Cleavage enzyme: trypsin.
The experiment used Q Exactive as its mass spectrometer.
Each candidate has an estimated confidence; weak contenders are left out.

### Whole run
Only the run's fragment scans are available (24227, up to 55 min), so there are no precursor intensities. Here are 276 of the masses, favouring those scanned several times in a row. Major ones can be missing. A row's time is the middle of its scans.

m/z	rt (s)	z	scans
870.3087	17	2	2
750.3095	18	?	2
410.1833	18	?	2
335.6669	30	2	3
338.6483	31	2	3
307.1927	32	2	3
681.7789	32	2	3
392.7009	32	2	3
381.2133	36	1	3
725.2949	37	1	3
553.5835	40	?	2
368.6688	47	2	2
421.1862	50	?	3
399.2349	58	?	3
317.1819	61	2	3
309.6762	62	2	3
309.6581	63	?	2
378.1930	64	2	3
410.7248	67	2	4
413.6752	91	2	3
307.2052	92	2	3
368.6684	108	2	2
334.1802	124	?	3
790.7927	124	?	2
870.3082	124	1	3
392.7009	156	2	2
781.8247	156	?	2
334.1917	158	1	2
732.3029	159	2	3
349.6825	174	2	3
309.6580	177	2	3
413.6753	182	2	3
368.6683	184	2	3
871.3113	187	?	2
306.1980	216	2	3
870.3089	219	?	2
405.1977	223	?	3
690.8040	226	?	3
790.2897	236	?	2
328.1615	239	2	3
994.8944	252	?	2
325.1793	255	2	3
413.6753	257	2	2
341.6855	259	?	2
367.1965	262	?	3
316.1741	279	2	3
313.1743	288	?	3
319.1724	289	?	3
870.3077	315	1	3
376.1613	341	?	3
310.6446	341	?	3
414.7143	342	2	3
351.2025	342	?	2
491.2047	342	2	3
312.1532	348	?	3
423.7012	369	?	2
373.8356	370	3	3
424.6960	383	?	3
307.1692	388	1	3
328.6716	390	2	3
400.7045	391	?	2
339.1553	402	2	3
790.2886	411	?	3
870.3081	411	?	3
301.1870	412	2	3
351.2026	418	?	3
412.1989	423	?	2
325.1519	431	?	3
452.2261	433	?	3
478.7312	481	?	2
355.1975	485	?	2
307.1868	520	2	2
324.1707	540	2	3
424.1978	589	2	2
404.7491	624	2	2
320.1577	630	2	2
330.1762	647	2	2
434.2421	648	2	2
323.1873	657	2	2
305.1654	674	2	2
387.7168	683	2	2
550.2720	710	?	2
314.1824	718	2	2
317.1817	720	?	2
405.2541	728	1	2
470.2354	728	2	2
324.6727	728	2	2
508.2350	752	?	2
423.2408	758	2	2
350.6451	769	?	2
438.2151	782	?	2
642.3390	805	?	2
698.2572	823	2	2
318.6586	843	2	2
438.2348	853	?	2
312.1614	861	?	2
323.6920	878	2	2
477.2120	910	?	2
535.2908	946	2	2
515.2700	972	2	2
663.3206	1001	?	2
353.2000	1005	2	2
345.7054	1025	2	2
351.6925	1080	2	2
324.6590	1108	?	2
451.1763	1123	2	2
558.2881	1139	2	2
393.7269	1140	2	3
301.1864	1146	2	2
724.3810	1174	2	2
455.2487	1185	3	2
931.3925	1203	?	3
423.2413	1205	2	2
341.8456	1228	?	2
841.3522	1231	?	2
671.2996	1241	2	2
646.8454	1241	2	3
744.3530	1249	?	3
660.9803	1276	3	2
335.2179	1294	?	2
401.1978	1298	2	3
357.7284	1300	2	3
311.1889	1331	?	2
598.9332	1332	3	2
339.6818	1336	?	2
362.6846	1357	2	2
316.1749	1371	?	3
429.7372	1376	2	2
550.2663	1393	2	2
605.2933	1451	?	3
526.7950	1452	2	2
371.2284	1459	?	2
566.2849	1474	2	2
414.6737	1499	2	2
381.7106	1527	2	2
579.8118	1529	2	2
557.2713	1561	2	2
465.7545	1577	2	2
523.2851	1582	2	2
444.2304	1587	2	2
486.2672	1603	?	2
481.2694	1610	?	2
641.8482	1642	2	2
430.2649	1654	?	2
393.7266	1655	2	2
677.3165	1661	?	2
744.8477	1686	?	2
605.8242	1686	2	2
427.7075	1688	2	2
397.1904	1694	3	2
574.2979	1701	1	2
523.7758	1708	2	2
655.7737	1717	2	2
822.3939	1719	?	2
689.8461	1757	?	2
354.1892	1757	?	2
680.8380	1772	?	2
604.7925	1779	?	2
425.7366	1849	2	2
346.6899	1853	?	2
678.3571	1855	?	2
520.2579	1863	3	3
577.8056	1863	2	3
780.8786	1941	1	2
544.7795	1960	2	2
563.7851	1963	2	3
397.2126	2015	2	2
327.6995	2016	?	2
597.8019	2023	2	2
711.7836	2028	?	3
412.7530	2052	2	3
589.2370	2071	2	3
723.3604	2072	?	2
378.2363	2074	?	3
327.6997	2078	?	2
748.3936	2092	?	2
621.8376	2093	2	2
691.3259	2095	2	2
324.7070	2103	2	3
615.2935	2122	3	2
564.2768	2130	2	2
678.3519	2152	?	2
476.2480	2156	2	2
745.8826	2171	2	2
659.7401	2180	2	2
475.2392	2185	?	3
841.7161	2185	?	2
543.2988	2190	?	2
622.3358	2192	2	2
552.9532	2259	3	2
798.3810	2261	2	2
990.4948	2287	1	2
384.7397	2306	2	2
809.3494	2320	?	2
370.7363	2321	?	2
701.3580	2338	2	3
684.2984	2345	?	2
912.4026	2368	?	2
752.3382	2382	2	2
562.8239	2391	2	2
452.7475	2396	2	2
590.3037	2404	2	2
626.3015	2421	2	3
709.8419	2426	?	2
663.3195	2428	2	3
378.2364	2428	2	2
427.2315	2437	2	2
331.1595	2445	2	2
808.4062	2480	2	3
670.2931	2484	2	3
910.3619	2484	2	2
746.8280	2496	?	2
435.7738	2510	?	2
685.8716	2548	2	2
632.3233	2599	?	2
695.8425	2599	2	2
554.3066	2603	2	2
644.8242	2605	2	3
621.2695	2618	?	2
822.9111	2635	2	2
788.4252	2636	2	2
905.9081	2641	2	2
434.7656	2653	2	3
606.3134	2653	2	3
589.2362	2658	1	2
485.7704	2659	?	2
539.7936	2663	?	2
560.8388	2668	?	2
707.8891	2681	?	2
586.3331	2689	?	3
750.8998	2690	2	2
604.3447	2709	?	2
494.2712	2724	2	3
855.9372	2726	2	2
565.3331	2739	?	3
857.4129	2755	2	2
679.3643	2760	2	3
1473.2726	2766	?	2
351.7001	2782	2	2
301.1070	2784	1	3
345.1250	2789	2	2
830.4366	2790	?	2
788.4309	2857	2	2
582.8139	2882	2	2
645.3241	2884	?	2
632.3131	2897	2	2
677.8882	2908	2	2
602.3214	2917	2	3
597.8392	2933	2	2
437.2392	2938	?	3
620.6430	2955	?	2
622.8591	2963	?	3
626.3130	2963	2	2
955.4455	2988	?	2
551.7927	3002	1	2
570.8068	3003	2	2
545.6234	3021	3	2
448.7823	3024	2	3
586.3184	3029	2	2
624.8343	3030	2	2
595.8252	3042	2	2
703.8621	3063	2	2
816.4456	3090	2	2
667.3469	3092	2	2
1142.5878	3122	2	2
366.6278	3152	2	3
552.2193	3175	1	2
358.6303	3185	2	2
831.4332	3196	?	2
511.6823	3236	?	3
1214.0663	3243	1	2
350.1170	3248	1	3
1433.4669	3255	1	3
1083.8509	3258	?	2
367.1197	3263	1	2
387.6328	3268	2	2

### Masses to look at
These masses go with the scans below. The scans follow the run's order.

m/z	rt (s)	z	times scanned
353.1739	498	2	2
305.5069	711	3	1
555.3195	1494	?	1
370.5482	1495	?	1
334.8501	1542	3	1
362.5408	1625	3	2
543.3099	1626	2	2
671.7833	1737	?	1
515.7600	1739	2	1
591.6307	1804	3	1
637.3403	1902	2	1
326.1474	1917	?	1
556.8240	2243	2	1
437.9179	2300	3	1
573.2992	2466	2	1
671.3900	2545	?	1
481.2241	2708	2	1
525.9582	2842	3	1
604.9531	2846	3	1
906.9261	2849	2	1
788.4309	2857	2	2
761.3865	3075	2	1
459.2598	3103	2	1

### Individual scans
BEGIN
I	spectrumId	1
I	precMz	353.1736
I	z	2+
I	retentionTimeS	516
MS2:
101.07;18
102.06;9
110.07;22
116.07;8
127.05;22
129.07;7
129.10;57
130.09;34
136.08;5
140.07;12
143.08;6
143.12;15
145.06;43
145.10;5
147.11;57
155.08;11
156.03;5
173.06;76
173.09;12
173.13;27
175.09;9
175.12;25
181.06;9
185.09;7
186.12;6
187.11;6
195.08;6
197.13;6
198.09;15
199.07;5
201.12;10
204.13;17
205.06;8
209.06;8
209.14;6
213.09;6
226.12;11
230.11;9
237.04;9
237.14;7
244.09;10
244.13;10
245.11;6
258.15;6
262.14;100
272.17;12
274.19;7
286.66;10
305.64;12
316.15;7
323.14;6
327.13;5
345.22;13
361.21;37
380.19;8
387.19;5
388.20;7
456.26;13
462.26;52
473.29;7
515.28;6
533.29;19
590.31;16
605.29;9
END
Fragment ions: 101.07 -> internal-GA-CO | 129.07 -> internal-GA | 129.10 -> y1-H2O | 130.09 -> y1-NH3 | 145.06 -> a2 | 145.10 -> internal-AT-CO | 147.11 -> y1 | 155.08 -> internal-AT-H2O | 173.06 -> b2 | 173.09 -> internal-AT | 173.13 -> internal-TV-CO | 201.12 -> internal-TV | 230.11 -> internal-GAT | 244.09 -> b3 | 244.13 -> y2-H2O | 245.11 -> y2-NH3 | 258.15 -> y5-H2O++ | 262.14 -> y2 | 286.66 -> y6-H2O++ | 316.15 -> internal-TVD | 327.13 -> b4-H2O | 361.21 -> y3 | 387.19 -> internal-ATVD | 462.26 -> y4 | 515.28 -> y5-H2O | 533.29 -> y5 | 590.31 -> y6
Proposed sequence: DGATVDK (confidence 0.99)

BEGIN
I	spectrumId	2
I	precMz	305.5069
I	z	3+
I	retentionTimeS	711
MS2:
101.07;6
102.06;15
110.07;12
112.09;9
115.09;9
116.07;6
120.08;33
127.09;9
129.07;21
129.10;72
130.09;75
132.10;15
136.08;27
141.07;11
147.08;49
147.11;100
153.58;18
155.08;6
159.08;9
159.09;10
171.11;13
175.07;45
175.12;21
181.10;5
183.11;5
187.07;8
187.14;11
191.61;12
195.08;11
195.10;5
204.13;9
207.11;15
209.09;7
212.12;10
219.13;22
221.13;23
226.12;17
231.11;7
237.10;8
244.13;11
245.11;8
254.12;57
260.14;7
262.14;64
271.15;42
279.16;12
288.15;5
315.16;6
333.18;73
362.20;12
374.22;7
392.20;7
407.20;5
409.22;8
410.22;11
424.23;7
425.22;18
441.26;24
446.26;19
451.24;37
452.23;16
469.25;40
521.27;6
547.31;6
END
Fragment ions: 112.09 -> Imm-R-NH3 | 129.10 -> y1-H2O | 130.09 -> y1-NH3 | 147.11 -> y1 | 159.08 -> internal-AD-CO | 187.07 -> internal-AD | 244.13 -> y2-H2O | 245.11 -> y2-NH3 | 254.12 -> b2-NH3 | 262.14 -> y2 | 271.15 -> b2 | 315.16 -> y3-H2O | 333.18 -> y3 | 441.26 -> a4 | 446.26 -> y4 | 451.24 -> b4-H2O | 452.23 -> b4-NH3 | 469.25 -> b4 | 547.31 -> y5
Proposed sequence: NRPTLADK (confidence 0.99)

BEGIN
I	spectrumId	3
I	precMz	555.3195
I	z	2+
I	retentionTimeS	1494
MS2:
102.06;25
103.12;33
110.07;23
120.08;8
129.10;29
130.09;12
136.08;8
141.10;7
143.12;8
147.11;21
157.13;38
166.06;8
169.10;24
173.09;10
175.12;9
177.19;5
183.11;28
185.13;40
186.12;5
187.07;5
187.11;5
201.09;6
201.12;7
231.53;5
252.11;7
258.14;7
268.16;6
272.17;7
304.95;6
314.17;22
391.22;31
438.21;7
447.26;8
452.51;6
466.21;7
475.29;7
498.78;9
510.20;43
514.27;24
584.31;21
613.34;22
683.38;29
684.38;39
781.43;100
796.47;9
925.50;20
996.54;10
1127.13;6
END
Fragment ions: 102.06 -> Imm-E | 110.07 -> Imm-H | 129.10 -> y1-H2O | 130.09 -> y1-NH3 | 147.11 -> y1 | 157.13 -> a2 | 185.13 -> b2 | 314.17 -> b3 | 438.21 -> internal-VHNS | 447.26 -> y4 | 498.78 -> y9++ | 584.31 -> y5 | 683.38 -> y6 | 796.47 -> y7 | 925.50 -> y8 | 996.54 -> y9
Proposed sequence: IAELVHNSVK (confidence 0.99)

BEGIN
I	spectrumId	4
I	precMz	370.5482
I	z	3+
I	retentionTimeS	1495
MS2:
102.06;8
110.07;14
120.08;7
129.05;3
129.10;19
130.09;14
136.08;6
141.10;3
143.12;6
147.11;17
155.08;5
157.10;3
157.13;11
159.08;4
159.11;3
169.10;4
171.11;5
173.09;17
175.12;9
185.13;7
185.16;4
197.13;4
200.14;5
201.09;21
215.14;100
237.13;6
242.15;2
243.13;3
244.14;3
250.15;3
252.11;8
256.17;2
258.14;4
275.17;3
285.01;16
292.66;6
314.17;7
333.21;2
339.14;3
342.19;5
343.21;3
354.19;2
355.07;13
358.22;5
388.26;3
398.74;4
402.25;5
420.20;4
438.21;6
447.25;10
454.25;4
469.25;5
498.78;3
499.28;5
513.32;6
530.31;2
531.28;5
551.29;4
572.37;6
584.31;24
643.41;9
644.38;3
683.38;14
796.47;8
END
The same neutral mass as scan 3, at another charge and at about the same time. Shared peaks include scan 3's b2, b3, y1, y4, y5, y6, y7 and y9++.
Fragment ions: 102.06 -> Imm-E | 110.07 -> Imm-H | 129.10 -> y1-H2O | 130.09 -> y1-NH3 | 147.11 -> y1 | 157.13 -> a2 | 185.13 -> b2 | 292.66 -> y5++ | 314.17 -> b3 | 333.21 -> y3 | 339.14 -> internal-HNS | 342.19 -> y6++ | 398.74 -> y7++ | 438.21 -> internal-VHNS | 447.25 -> y4 | 454.25 -> y8-H2O++ | 498.78 -> y9++ | 584.31 -> y5 | 683.38 -> y6 | 796.47 -> y7
Proposed sequence: IAELVHNSVK (confidence 0.99)

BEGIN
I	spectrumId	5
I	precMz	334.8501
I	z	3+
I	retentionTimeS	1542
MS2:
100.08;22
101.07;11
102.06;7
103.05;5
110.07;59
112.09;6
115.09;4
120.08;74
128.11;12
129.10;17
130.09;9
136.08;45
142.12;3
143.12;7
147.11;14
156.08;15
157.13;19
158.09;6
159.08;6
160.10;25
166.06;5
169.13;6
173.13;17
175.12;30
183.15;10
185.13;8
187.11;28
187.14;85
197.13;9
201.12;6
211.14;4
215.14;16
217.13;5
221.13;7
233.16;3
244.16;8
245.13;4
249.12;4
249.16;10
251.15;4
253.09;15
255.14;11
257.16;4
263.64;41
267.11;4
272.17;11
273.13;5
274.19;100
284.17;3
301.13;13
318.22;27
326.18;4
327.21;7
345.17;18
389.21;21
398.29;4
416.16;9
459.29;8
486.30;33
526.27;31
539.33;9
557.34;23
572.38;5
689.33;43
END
Fragment ions: 110.07 -> Imm-H | 112.09 -> Imm-R-NH3 | 136.08 -> Imm-Y | 158.09 -> y1-NH3 | 173.13 -> a2 | 175.12 -> y1 | 201.12 -> b2 | 257.16 -> y2-NH3 | 263.64 -> y4++ | 274.19 -> y2 | 345.17 -> y5++ | 389.21 -> y3 | 416.16 -> internal-YHD | 526.27 -> y4 | 689.33 -> y5
Proposed sequence: VTLYHDVR (confidence 0.99)

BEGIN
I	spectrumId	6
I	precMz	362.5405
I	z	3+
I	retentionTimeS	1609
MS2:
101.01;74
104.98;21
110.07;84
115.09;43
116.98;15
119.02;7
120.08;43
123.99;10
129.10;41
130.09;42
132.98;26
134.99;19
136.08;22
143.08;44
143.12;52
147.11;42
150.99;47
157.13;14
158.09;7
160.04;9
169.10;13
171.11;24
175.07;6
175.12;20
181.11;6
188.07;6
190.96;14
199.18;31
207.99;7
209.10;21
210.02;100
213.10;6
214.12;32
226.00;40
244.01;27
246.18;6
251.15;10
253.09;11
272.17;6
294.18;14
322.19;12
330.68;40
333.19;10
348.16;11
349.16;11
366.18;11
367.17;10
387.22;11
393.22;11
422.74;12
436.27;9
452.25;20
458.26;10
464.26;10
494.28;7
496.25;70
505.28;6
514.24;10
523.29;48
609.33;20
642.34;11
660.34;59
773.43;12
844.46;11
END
Fragment ions: 110.07 -> Imm-H | 120.08 -> Imm-F | 129.10 -> y1-H2O | 130.09 -> y1-NH3 | 143.12 -> a2 | 147.11 -> y1 | 171.11 -> b2 | 214.12 -> internal-AAA | 294.18 -> y2 | 322.19 -> internal-AIH | 330.68 -> y6++ | 367.17 -> internal-HAGT | 387.22 -> y7++ | 393.22 -> internal-AAIH | 422.74 -> y8++ | 452.25 -> y4 | 458.26 -> y9++ | 505.28 -> y5-H2O | 523.29 -> y5 | 642.34 -> y6-H2O | 660.34 -> y6 | 773.43 -> y7 | 844.46 -> y8
Proposed sequence: VAAAIHAGTFK (confidence 0.99)

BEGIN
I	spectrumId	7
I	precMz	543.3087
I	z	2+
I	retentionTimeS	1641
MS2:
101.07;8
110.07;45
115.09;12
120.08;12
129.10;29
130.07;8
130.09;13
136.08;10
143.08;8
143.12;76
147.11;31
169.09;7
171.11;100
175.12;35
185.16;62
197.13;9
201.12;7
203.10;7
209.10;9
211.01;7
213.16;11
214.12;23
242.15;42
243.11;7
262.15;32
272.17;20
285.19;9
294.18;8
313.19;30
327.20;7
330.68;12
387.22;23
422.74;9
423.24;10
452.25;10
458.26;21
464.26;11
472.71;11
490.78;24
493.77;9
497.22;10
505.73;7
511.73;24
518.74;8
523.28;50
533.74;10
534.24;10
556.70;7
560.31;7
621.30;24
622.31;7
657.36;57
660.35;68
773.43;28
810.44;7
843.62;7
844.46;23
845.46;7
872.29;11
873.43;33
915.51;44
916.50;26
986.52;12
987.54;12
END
The same neutral mass as scan 6, in a different charge state. Recurring here: scan 6's y5, y6, y6++, y7, y7++, y8, y8++ and y9++.
Fragment ions: 110.07 -> Imm-H | 115.09 -> internal-AA-CO | 120.08 -> Imm-F | 129.10 -> y1-H2O | 130.09 -> y1-NH3 | 143.08 -> internal-AA | 143.12 -> a2 | 147.11 -> y1 | 171.11 -> b2 | 209.10 -> internal-HA | 214.12 -> internal-AAA | 242.15 -> b3 | 262.15 -> y5++ | 285.19 -> a4 | 294.18 -> y2 | 313.19 -> b4 | 327.20 -> internal-AAAI | 330.68 -> y6++ | 387.22 -> y7++ | 422.74 -> y8++ | 452.25 -> y4 | 458.26 -> y9++ | 493.77 -> y10++ | 523.28 -> y5 | 660.35 -> y6 | 773.43 -> y7 | 844.46 -> y8 | 915.51 -> y9
Proposed sequence: VAAAIHAGTFK (confidence 0.99)

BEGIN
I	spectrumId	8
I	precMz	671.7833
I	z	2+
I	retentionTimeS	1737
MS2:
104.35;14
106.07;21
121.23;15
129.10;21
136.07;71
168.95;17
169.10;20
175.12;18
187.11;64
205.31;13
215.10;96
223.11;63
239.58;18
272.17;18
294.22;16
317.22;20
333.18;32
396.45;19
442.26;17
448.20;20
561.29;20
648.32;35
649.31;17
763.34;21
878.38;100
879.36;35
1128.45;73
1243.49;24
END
Fragment ions: 129.10 -> y1-H2O | 136.07 -> Imm-Y | 187.11 -> a2 | 215.10 -> b2 | 333.18 -> y3 | 448.20 -> y4 | 561.29 -> y5 | 648.32 -> y6 | 763.34 -> y7 | 878.38 -> y8 | 1128.45 -> y10 | 1243.49 -> y11
Proposed sequence: VDSYDDSLDGEK (confidence 0.99)

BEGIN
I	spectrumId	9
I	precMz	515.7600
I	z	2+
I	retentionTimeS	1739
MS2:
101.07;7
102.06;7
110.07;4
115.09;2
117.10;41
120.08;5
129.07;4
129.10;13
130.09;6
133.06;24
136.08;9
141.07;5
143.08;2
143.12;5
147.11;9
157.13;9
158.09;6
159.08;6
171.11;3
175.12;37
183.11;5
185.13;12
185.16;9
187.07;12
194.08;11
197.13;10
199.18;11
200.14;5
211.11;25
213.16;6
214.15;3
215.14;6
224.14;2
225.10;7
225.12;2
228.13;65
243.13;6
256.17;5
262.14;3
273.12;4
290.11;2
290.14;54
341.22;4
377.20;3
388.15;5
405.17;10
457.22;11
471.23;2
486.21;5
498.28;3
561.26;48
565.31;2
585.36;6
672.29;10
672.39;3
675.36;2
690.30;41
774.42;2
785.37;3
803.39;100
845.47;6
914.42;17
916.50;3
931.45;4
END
Fragment ions: 101.07 -> Imm-Q | 102.06 -> Imm-E | 158.09 -> y1-NH3 | 159.08 -> internal-EG-CO | 175.12 -> y1 | 187.07 -> internal-EG | 200.14 -> a2 | 211.11 -> b2-NH3 | 215.14 -> internal-LE-CO | 225.12 -> internal-LE-H2O | 228.13 -> b2 | 243.13 -> internal-LE | 273.12 -> y2-NH3 | 290.14 -> y2 | 341.22 -> b3 | 388.15 -> y3-NH3 | 405.17 -> y3 | 457.22 -> y8-H2O++ | 561.26 -> y5 | 672.29 -> y6-H2O | 690.30 -> y6 | 785.37 -> y7-H2O | 803.39 -> y7 | 914.42 -> y8-NH3 | 931.45 -> y8
Proposed sequence: VQLEGVDDR (confidence 0.99)

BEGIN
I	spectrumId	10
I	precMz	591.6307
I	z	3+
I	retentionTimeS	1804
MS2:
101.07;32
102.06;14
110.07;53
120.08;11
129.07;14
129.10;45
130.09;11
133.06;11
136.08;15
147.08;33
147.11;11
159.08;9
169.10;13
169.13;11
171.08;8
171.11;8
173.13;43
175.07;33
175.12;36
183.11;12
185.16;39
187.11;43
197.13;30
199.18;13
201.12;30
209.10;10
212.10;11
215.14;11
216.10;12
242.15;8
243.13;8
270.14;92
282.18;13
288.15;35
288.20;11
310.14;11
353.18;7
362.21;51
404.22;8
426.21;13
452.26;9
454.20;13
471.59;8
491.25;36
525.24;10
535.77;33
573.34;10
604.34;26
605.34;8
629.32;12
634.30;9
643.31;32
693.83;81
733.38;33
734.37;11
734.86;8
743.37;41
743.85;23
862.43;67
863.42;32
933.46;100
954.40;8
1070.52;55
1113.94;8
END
Fragment ions: 101.07 -> Imm-Q | 102.06 -> Imm-E | 110.07 -> Imm-H | 129.07 -> internal-GA | 147.08 -> a2 | 159.08 -> internal-TG | 173.13 -> internal-SL-CO | 175.07 -> b2 | 175.12 -> y1 | 183.11 -> internal-SL-H2O | 201.12 -> internal-SL | 209.10 -> internal-HA | 215.14 -> internal-EL-CO | 216.10 -> internal-SQ | 243.13 -> internal-EL | 270.14 -> b3-H2O | 288.15 -> b3 | 404.22 -> y4 | 454.20 -> internal-TSQH | 491.25 -> y5 | 535.77 -> y10++ | 604.34 -> y6 | 634.30 -> y12-H2O++ | 643.31 -> y12++ | 693.83 -> y13++ | 733.38 -> y7 | 734.37 -> y14-H2O++ | 734.86 -> y14-NH3++ | 743.37 -> y14++ | 862.43 -> y8 | 933.46 -> y9 | 1070.52 -> y10
Proposed sequence: SSLVTSQHAEELSTGAR (confidence 0.99)

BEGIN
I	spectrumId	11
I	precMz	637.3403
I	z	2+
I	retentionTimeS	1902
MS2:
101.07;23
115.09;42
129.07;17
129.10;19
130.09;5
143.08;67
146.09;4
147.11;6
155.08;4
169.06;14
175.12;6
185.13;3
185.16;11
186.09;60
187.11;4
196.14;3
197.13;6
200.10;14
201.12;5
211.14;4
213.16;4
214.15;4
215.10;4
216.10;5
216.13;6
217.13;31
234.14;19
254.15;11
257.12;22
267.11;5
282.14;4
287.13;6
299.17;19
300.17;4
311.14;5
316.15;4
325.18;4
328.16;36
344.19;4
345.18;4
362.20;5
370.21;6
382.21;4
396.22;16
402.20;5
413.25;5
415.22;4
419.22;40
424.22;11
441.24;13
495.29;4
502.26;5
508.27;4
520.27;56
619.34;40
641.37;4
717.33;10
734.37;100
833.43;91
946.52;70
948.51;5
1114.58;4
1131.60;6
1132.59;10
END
Fragment ions: 101.07 -> Imm-Q | 115.09 -> a2 | 129.07 -> internal-AG | 129.10 -> y1-H2O | 130.09 -> y1-NH3 | 143.08 -> b2 | 147.11 -> y1 | 185.16 -> internal-LV-CO | 186.09 -> internal-GQ | 187.11 -> internal-VD-CO | 200.10 -> b3 | 201.12 -> internal-VT | 213.16 -> internal-LV | 215.10 -> internal-VD | 216.10 -> internal-QS | 216.13 -> y2-H2O | 234.14 -> y2 | 257.12 -> internal-AGQ | 287.13 -> internal-TGQ | 299.17 -> internal-GQL | 311.14 -> b4-NH3 | 316.15 -> internal-DVT | 328.16 -> b4 | 344.19 -> y3-H2O | 345.18 -> y3-NH3 | 362.20 -> y3 | 370.21 -> internal-AGQL | 402.20 -> y4-NH3 | 413.25 -> a5 | 415.22 -> internal-VDVT | 419.22 -> y4 | 424.22 -> b5-NH3 | 441.24 -> b5 | 502.26 -> y5-H2O | 520.27 -> y5 | 619.34 -> y6 | 734.37 -> y7 | 833.43 -> y8 | 946.52 -> y9 | 1131.60 -> y11
Proposed sequence: AAGQLVDVTGQSK (confidence 0.99)

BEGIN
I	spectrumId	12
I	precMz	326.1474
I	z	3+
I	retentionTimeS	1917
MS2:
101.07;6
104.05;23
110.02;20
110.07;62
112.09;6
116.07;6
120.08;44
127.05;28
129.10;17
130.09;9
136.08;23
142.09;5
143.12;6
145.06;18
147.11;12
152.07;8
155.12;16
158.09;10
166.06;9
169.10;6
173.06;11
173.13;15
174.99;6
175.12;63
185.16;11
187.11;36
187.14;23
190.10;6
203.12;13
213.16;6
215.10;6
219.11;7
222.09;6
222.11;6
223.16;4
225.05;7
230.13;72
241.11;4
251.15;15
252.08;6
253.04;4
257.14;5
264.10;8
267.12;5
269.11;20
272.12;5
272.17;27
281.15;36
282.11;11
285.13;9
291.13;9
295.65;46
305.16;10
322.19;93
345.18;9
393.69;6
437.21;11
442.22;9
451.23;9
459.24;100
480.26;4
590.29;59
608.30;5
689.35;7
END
Fragment ions: 104.05 -> Imm-M | 110.07 -> Imm-H | 112.09 -> Imm-R-NH3 | 120.08 -> Imm-F | 145.06 -> a2 | 158.09 -> y1-NH3 | 173.06 -> b2 | 175.12 -> y1 | 187.11 -> internal-DV-CO | 215.10 -> internal-DV | 230.13 -> y3++ | 241.11 -> internal-MH-CO | 257.14 -> internal-HF-CO | 269.11 -> internal-MH | 272.12 -> internal-GDV | 285.13 -> internal-HF | 295.65 -> y4++ | 305.16 -> y2-NH3 | 322.19 -> y2 | 345.18 -> y5++ | 393.69 -> y6-H2O++ | 442.22 -> y3-NH3 | 459.24 -> y3 | 590.29 -> y4 | 689.35 -> y5
Proposed sequence: DGDVMHFR (confidence 0.99)

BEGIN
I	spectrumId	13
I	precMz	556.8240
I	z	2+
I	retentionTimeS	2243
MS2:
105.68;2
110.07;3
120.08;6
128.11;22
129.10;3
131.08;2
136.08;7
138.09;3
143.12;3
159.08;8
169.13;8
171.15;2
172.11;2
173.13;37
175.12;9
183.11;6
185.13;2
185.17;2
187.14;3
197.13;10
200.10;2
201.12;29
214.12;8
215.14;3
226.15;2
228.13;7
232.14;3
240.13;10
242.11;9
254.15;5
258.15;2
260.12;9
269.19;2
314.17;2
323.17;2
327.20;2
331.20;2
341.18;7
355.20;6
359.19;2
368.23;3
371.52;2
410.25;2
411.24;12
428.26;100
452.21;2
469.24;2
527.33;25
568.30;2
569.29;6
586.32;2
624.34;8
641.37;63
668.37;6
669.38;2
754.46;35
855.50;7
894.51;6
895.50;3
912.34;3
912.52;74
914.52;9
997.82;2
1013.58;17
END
Fragment ions: 131.08 -> internal-TG-CO | 159.08 -> internal-TG | 169.13 -> internal-VP-CO | 173.13 -> a2 | 175.12 -> y1 | 183.11 -> b2-H2O | 187.14 -> internal-TL-CO | 197.13 -> internal-VP | 201.12 -> b2 | 214.12 -> internal-NV | 215.14 -> internal-TL | 228.13 -> internal-LN | 232.14 -> y2 | 240.13 -> b3-H2O | 242.11 -> internal-TGT-H2O | 254.15 -> internal-PVG | 258.15 -> b3 | 260.12 -> internal-TGT | 327.20 -> internal-LNV | 341.18 -> b4-H2O | 359.19 -> b4 | 410.25 -> y4-H2O | 411.24 -> y4-NH3 | 428.26 -> y4 | 527.33 -> y5 | 568.30 -> b6-H2O | 569.29 -> b6-NH3 | 586.32 -> b6 | 624.34 -> y6-NH3 | 641.37 -> y6 | 668.37 -> b7-NH3 | 754.46 -> y7 | 855.50 -> y8 | 894.51 -> y9-H2O | 895.50 -> y9-NH3 | 912.52 -> y9 | 1013.58 -> y10
Proposed sequence: VTGTLNVPVGR (confidence 0.99)

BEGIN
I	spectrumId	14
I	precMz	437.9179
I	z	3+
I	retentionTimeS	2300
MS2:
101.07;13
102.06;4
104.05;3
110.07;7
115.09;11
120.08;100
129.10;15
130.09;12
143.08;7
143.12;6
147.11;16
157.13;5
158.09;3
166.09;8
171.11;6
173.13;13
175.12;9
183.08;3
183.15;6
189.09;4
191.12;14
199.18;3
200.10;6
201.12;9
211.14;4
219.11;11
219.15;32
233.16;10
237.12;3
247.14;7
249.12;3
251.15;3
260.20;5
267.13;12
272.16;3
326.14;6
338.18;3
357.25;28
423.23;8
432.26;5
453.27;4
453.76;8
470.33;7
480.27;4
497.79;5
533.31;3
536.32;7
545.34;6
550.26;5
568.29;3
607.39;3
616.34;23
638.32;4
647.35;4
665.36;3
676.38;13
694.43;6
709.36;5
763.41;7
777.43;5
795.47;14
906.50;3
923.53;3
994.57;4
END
Fragment ions: 101.07 -> Imm-Q | 110.07 -> Imm-H | 115.09 -> internal-AA-CO | 120.08 -> Imm-F | 129.10 -> y1-H2O | 130.09 -> y1-NH3 | 143.08 -> internal-AA | 147.11 -> y1 | 183.15 -> internal-LP-CO | 189.09 -> internal-TS | 191.12 -> internal-FA-CO | 200.10 -> internal-AQ | 211.14 -> internal-LP | 219.11 -> internal-FA | 219.15 -> a2 | 247.14 -> b2 | 251.15 -> internal-HL | 260.20 -> y2 | 326.14 -> internal-TSH | 338.18 -> internal-SHL | 357.25 -> y3 | 453.27 -> y8-H2O++ | 453.76 -> y8-NH3++ | 470.33 -> y4 | 497.79 -> y9++ | 533.31 -> y10++ | 607.39 -> y5 | 694.43 -> y6 | 795.47 -> y7 | 906.50 -> y8-NH3 | 923.53 -> y8 | 994.57 -> y9
Proposed sequence: VFAAQTSHLPLK (confidence 0.99)

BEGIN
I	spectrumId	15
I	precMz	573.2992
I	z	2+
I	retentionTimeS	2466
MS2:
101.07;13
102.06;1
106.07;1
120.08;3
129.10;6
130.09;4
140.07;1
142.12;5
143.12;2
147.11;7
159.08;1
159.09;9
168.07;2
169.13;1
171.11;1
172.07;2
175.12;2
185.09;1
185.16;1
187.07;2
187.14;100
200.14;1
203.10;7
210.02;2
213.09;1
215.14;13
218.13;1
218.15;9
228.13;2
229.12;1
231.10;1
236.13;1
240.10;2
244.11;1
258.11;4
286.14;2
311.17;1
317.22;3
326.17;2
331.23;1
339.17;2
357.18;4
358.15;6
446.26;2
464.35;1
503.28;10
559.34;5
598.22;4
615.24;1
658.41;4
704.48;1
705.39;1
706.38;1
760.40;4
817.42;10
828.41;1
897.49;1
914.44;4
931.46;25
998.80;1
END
Fragment ions: 102.06 -> Imm-E | 129.10 -> y1-H2O | 130.09 -> y1-NH3 | 143.12 -> internal-VA-CO | 147.11 -> y1 | 159.09 -> Imm-W | 171.11 -> internal-VA | 172.07 -> internal-NG | 187.07 -> internal-GE | 187.14 -> a2 | 200.14 -> y2-H2O | 215.14 -> b2 | 218.15 -> y2 | 228.13 -> internal-IN | 229.12 -> internal-EV | 240.10 -> internal-AGE-H2O | 244.11 -> internal-GW | 258.11 -> internal-AGE | 286.14 -> internal-GEV | 311.17 -> b3-H2O | 317.22 -> y3 | 357.18 -> internal-AGEV | 358.15 -> internal-NGW | 446.26 -> y4 | 503.28 -> y5 | 760.40 -> y7 | 817.42 -> y8 | 914.44 -> y9-NH3 | 931.46 -> y9
Proposed sequence: TINGWAGEVAK (confidence 0.99)

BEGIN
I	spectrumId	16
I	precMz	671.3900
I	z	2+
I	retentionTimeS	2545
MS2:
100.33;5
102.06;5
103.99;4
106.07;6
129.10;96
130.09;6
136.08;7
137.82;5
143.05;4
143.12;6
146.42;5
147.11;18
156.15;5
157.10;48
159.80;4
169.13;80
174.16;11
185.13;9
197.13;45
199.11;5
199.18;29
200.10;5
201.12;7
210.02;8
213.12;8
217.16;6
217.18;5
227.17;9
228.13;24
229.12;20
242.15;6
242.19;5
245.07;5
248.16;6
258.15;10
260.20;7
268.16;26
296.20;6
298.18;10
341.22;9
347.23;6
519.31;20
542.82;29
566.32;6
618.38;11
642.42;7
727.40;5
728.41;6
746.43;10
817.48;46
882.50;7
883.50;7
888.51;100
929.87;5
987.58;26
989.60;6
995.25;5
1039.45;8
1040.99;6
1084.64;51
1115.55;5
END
Fragment ions: 129.10 -> a2 | 130.09 -> y1-NH3 | 147.11 -> y1 | 157.10 -> b2 | 169.13 -> internal-PV-CO | 197.13 -> internal-PV | 199.11 -> internal-TP | 200.10 -> internal-AQ | 201.12 -> internal-VT | 228.13 -> internal-QV | 242.15 -> internal-VAA | 242.19 -> y2-H2O | 258.15 -> b3 | 260.20 -> y2 | 268.16 -> internal-PVA | 298.18 -> internal-VTP | 519.31 -> y5 | 542.82 -> y11++ | 618.38 -> y6 | 746.43 -> y7 | 817.48 -> y8 | 888.51 -> y9 | 987.58 -> y10 | 1084.64 -> y11
Proposed sequence: GVTPVAAQVTGTIK (confidence 0.99)

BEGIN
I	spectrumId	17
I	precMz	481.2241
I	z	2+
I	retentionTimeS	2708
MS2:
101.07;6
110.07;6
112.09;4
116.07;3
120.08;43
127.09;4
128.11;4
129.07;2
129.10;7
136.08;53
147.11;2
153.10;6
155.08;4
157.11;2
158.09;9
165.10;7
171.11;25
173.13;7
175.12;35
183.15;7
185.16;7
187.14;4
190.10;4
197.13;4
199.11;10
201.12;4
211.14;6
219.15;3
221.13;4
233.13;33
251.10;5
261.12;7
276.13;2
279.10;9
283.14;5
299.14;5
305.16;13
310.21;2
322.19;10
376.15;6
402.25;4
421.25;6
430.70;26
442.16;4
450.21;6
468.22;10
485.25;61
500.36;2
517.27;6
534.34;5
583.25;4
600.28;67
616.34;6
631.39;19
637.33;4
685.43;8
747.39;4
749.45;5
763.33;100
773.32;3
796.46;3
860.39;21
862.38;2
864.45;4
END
Fragment ions: 112.09 -> Imm-R-NH3 | 120.08 -> Imm-F | 136.08 -> Imm-Y | 157.11 -> y1-H2O | 158.09 -> y1-NH3 | 171.11 -> a2 | 175.12 -> y1 | 199.11 -> b2 | 233.13 -> internal-PY-CO | 251.10 -> internal-YD-CO | 261.12 -> internal-PY | 279.10 -> internal-YD | 305.16 -> y2-NH3 | 322.19 -> y2 | 376.15 -> internal-PYD | 430.70 -> y6++ | 442.16 -> internal-YDY | 468.22 -> y3-NH3 | 485.25 -> y3 | 583.25 -> y4-NH3 | 600.28 -> y4 | 763.33 -> y5 | 860.39 -> y6
Proposed sequence: TPYDYFR (confidence 0.99)

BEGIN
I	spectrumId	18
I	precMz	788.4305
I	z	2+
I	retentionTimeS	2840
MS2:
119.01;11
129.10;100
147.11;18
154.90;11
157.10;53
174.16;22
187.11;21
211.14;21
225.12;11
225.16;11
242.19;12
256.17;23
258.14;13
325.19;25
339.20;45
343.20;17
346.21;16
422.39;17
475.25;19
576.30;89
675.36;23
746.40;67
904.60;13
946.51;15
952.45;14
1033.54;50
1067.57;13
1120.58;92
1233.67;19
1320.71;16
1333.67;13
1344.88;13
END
Fragment ions: 129.10 -> a2 | 147.11 -> y1 | 157.10 -> b2 | 187.11 -> internal-VS | 256.17 -> b3 | 258.14 -> y2-NH3 | 325.19 -> b4-H2O | 343.20 -> b4 | 346.21 -> y3 | 475.25 -> y4 | 576.30 -> y5 | 675.36 -> y6 | 746.40 -> y7 | 946.51 -> y9 | 1033.54 -> y10 | 1120.58 -> y11 | 1233.67 -> y12 | 1320.71 -> y13
Proposed sequence: GVVSLSSTVAVTEAQK (confidence 0.99)

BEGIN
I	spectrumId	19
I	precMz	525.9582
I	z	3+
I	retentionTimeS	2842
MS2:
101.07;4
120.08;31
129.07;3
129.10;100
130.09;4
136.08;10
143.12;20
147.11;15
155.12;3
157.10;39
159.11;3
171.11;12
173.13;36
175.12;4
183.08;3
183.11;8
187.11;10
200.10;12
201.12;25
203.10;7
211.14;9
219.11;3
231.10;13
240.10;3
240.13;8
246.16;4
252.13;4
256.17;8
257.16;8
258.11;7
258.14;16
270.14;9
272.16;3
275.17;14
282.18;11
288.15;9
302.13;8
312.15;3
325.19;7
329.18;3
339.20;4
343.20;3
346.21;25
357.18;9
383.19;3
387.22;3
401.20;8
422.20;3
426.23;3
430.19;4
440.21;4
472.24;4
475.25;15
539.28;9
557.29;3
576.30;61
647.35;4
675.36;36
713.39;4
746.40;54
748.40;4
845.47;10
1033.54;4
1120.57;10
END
The same neutral mass as scan 18, at another charge and at about the same time. Recurring here: scan 18's y1, y3, y4, y5, y6, y7, y10 and y11.
Fragment ions: 101.07 -> Imm-Q | 129.10 -> a2 | 130.09 -> y1-NH3 | 143.12 -> internal-VA-CO | 147.11 -> y1 | 157.10 -> b2 | 159.11 -> internal-VS-CO | 171.11 -> internal-VA | 173.13 -> internal-SL-CO | 183.11 -> internal-SL-H2O | 187.11 -> internal-VS | 200.10 -> internal-AQ | 201.12 -> internal-SL | 203.10 -> internal-TE-CO | 231.10 -> internal-TE | 256.17 -> b3 | 257.16 -> y2-H2O | 258.14 -> y2-NH3 | 270.14 -> internal-SLS-H2O | 272.16 -> internal-TVA | 275.17 -> y2 | 288.15 -> internal-SLS | 302.13 -> internal-TEA | 325.19 -> b4-H2O | 329.18 -> y3-NH3 | 343.20 -> b4 | 346.21 -> y3 | 387.22 -> internal-VSLS | 401.20 -> internal-AVTE | 430.19 -> internal-TEAQ | 475.25 -> y4 | 576.30 -> y5 | 675.36 -> y6 | 713.39 -> b8-H2O | 746.40 -> y7 | 845.47 -> y8 | 1033.54 -> y10 | 1120.57 -> y11
Proposed sequence: GVVSLSSTVAVTEAQK (confidence 0.99)

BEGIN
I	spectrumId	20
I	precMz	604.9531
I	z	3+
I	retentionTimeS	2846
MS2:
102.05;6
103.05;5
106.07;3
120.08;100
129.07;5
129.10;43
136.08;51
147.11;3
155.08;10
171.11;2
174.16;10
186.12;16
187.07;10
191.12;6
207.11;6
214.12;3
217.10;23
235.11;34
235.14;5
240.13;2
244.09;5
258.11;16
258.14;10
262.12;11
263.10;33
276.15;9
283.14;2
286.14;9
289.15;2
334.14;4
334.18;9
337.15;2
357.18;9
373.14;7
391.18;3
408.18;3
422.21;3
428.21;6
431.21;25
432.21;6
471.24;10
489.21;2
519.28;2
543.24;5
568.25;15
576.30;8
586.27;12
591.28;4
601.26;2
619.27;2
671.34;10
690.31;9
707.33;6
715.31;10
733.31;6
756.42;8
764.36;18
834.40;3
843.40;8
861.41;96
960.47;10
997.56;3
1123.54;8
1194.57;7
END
Fragment ions: 102.05 -> Imm-E | 120.08 -> Imm-F | 129.07 -> internal-AG | 129.10 -> y1-H2O | 136.08 -> Imm-Y | 147.11 -> y1 | 155.08 -> internal-PG | 171.11 -> internal-VA | 186.12 -> internal-GK | 187.07 -> internal-DA | 235.11 -> a2 | 244.09 -> internal-DAG | 258.11 -> internal-AGE | 258.14 -> y2-H2O | 263.10 -> b2 | 276.15 -> y2 | 286.14 -> internal-GEV | 334.14 -> b3 | 334.18 -> internal-VAY | 357.18 -> internal-AGEV | 373.14 -> internal-DAGE | 391.18 -> y3 | 422.21 -> y8-H2O++ | 431.21 -> y8++ | 471.24 -> internal-PGMGK | 519.28 -> y4 | 576.30 -> y5 | 586.27 -> internal-PGMGKD | 591.28 -> a6 | 601.26 -> b6-H2O | 619.27 -> b6 | 690.31 -> b7 | 707.33 -> y6 | 764.36 -> y7 | 843.40 -> y8-H2O | 861.41 -> y8 | 960.47 -> y9 | 1123.54 -> y10 | 1194.57 -> y11
Proposed sequence: FDAGEVAYVPGMGKDEK (confidence 0.99)

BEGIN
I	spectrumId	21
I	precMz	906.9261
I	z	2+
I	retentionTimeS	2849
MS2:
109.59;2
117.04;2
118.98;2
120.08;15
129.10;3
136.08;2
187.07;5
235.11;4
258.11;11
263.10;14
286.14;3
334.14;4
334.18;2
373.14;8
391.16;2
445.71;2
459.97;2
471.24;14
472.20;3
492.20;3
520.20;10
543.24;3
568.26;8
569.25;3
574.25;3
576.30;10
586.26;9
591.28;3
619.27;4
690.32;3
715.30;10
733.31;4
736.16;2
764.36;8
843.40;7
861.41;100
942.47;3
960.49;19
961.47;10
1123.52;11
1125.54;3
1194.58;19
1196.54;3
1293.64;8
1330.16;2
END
The same neutral mass as scan 20, at another charge and at about the same time. Recurring here: that scan's b3, b6, b7, y5, y7, y8, y9 and y11.
Fragment ions: 120.08 -> Imm-F | 129.10 -> y1-H2O | 136.08 -> Imm-Y | 187.07 -> internal-DA | 235.11 -> a2 | 258.11 -> internal-AGE | 263.10 -> b2 | 286.14 -> internal-GEV | 334.14 -> b3 | 334.18 -> internal-VAY | 373.14 -> internal-DAGE | 391.16 -> b4 | 471.24 -> internal-PGMGK | 520.20 -> b5 | 576.30 -> y5 | 586.26 -> internal-PGMGKD | 591.28 -> a6 | 619.27 -> b6 | 690.32 -> b7 | 764.36 -> y7 | 843.40 -> y8-H2O | 861.41 -> y8 | 942.47 -> y9-H2O | 960.49 -> y9 | 1194.58 -> y11 | 1293.64 -> y12
Proposed sequence: FDAGEVAYVPGMGKDEK (confidence 0.99)

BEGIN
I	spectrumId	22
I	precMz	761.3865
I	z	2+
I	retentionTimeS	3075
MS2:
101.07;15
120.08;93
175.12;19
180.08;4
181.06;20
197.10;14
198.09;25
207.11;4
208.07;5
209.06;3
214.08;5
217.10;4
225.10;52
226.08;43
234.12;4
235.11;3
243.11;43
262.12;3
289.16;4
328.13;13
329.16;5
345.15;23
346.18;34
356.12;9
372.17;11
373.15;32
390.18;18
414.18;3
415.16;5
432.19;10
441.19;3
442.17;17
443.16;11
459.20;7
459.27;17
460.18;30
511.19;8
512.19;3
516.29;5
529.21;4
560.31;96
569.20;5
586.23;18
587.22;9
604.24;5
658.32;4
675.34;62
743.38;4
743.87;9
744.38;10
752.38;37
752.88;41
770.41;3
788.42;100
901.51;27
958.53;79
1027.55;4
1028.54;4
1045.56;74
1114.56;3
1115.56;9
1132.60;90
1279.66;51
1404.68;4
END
Fragment ions: 101.07 -> a1 | 120.08 -> Imm-F | 175.12 -> y1 | 207.11 -> internal-FS-CO | 217.10 -> internal-FS-H2O | 225.10 -> b2-H2O | 226.08 -> b2-NH3 | 234.12 -> internal-NF-CO | 235.11 -> internal-FS | 243.11 -> b2 | 262.12 -> internal-NF | 289.16 -> y2 | 329.16 -> y3-NH3 | 346.18 -> y3 | 372.17 -> b3-H2O | 373.15 -> b3-NH3 | 390.18 -> b3 | 459.20 -> b4-H2O | 459.27 -> y4 | 460.18 -> b4-NH3 | 560.31 -> y5 | 658.32 -> y6-NH3 | 675.34 -> y6 | 752.38 -> precursor-H2O++ | 752.88 -> precursor-H2O++ iso1 | 1027.55 -> y10-H2O | 1028.54 -> y10-NH3 | 1045.56 -> y10 | 1115.56 -> y11-NH3 | 1132.60 -> y11 | 1279.66 -> y12
Proposed sequence: QNFSTGIVDTIGNR (confidence 0.75) / QNFSTGVIDTIGNR (confidence 0.25)

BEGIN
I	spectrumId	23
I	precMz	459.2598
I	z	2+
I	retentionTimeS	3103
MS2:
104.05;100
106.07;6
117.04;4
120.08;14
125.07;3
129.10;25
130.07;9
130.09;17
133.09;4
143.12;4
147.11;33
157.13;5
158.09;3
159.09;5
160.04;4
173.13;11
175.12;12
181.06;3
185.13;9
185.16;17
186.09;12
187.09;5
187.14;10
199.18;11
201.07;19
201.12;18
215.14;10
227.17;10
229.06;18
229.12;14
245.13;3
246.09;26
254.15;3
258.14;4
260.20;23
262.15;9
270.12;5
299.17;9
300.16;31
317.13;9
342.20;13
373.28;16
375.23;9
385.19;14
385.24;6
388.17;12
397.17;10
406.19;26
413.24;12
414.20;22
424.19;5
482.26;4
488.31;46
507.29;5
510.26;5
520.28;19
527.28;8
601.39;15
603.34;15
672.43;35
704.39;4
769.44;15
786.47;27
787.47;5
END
Fragment ions: 104.05 -> Imm-M | 129.10 -> y1-H2O | 130.09 -> y1-NH3 | 147.11 -> y1 | 157.13 -> internal-AI-CO | 158.09 -> internal-NA-CO | 185.13 -> internal-AI | 186.09 -> internal-NA | 199.18 -> internal-LL-CO | 201.12 -> internal-ID-CO | 227.17 -> internal-LL | 229.06 -> b2-NH3 | 229.12 -> internal-ID | 246.09 -> b2 | 260.20 -> y2 | 299.17 -> internal-NAI | 300.16 -> internal-AID | 317.13 -> b3 | 342.20 -> internal-IDL | 373.28 -> y3 | 413.24 -> internal-AIDL | 414.20 -> internal-NAID | 488.31 -> y4 | 601.39 -> y5 | 672.43 -> y6 | 769.44 -> y7-NH3 | 786.47 -> y7
Proposed sequence: MNAIDLLK (confidence 0.99)

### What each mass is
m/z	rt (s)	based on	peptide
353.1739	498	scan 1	DGATVDK
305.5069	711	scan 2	NRPTLADK
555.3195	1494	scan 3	IAELVHNSVK
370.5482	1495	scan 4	IAELVHNSVK
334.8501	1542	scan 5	VTLYHDVR
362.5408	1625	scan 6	VAAAIHAGTFK
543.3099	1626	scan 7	VAAAIHAGTFK
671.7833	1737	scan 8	VDSYDDSLDGEK
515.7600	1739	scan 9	VQLEGVDDR
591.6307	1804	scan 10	SSLVTSQHAEELSTGAR
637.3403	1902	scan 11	AAGQLVDVTGQSK
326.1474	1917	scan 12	DGDVMHFR
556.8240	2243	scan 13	VTGTLNVPVGR
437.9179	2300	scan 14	VFAAQTSHLPLK
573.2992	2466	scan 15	TINGWAGEVAK
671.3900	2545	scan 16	GVTPVAAQVTGTIK
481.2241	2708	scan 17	TPYDYFR
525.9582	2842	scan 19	GVVSLSSTVAVTEAQK
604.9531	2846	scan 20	FDAGEVAYVPGMGKDEK
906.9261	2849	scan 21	FDAGEVAYVPGMGKDEK
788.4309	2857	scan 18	GVVSLSSTVAVTEAQK
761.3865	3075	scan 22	QNFSTGIVDTIGNR (uncertain)
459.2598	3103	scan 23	MNAIDLLK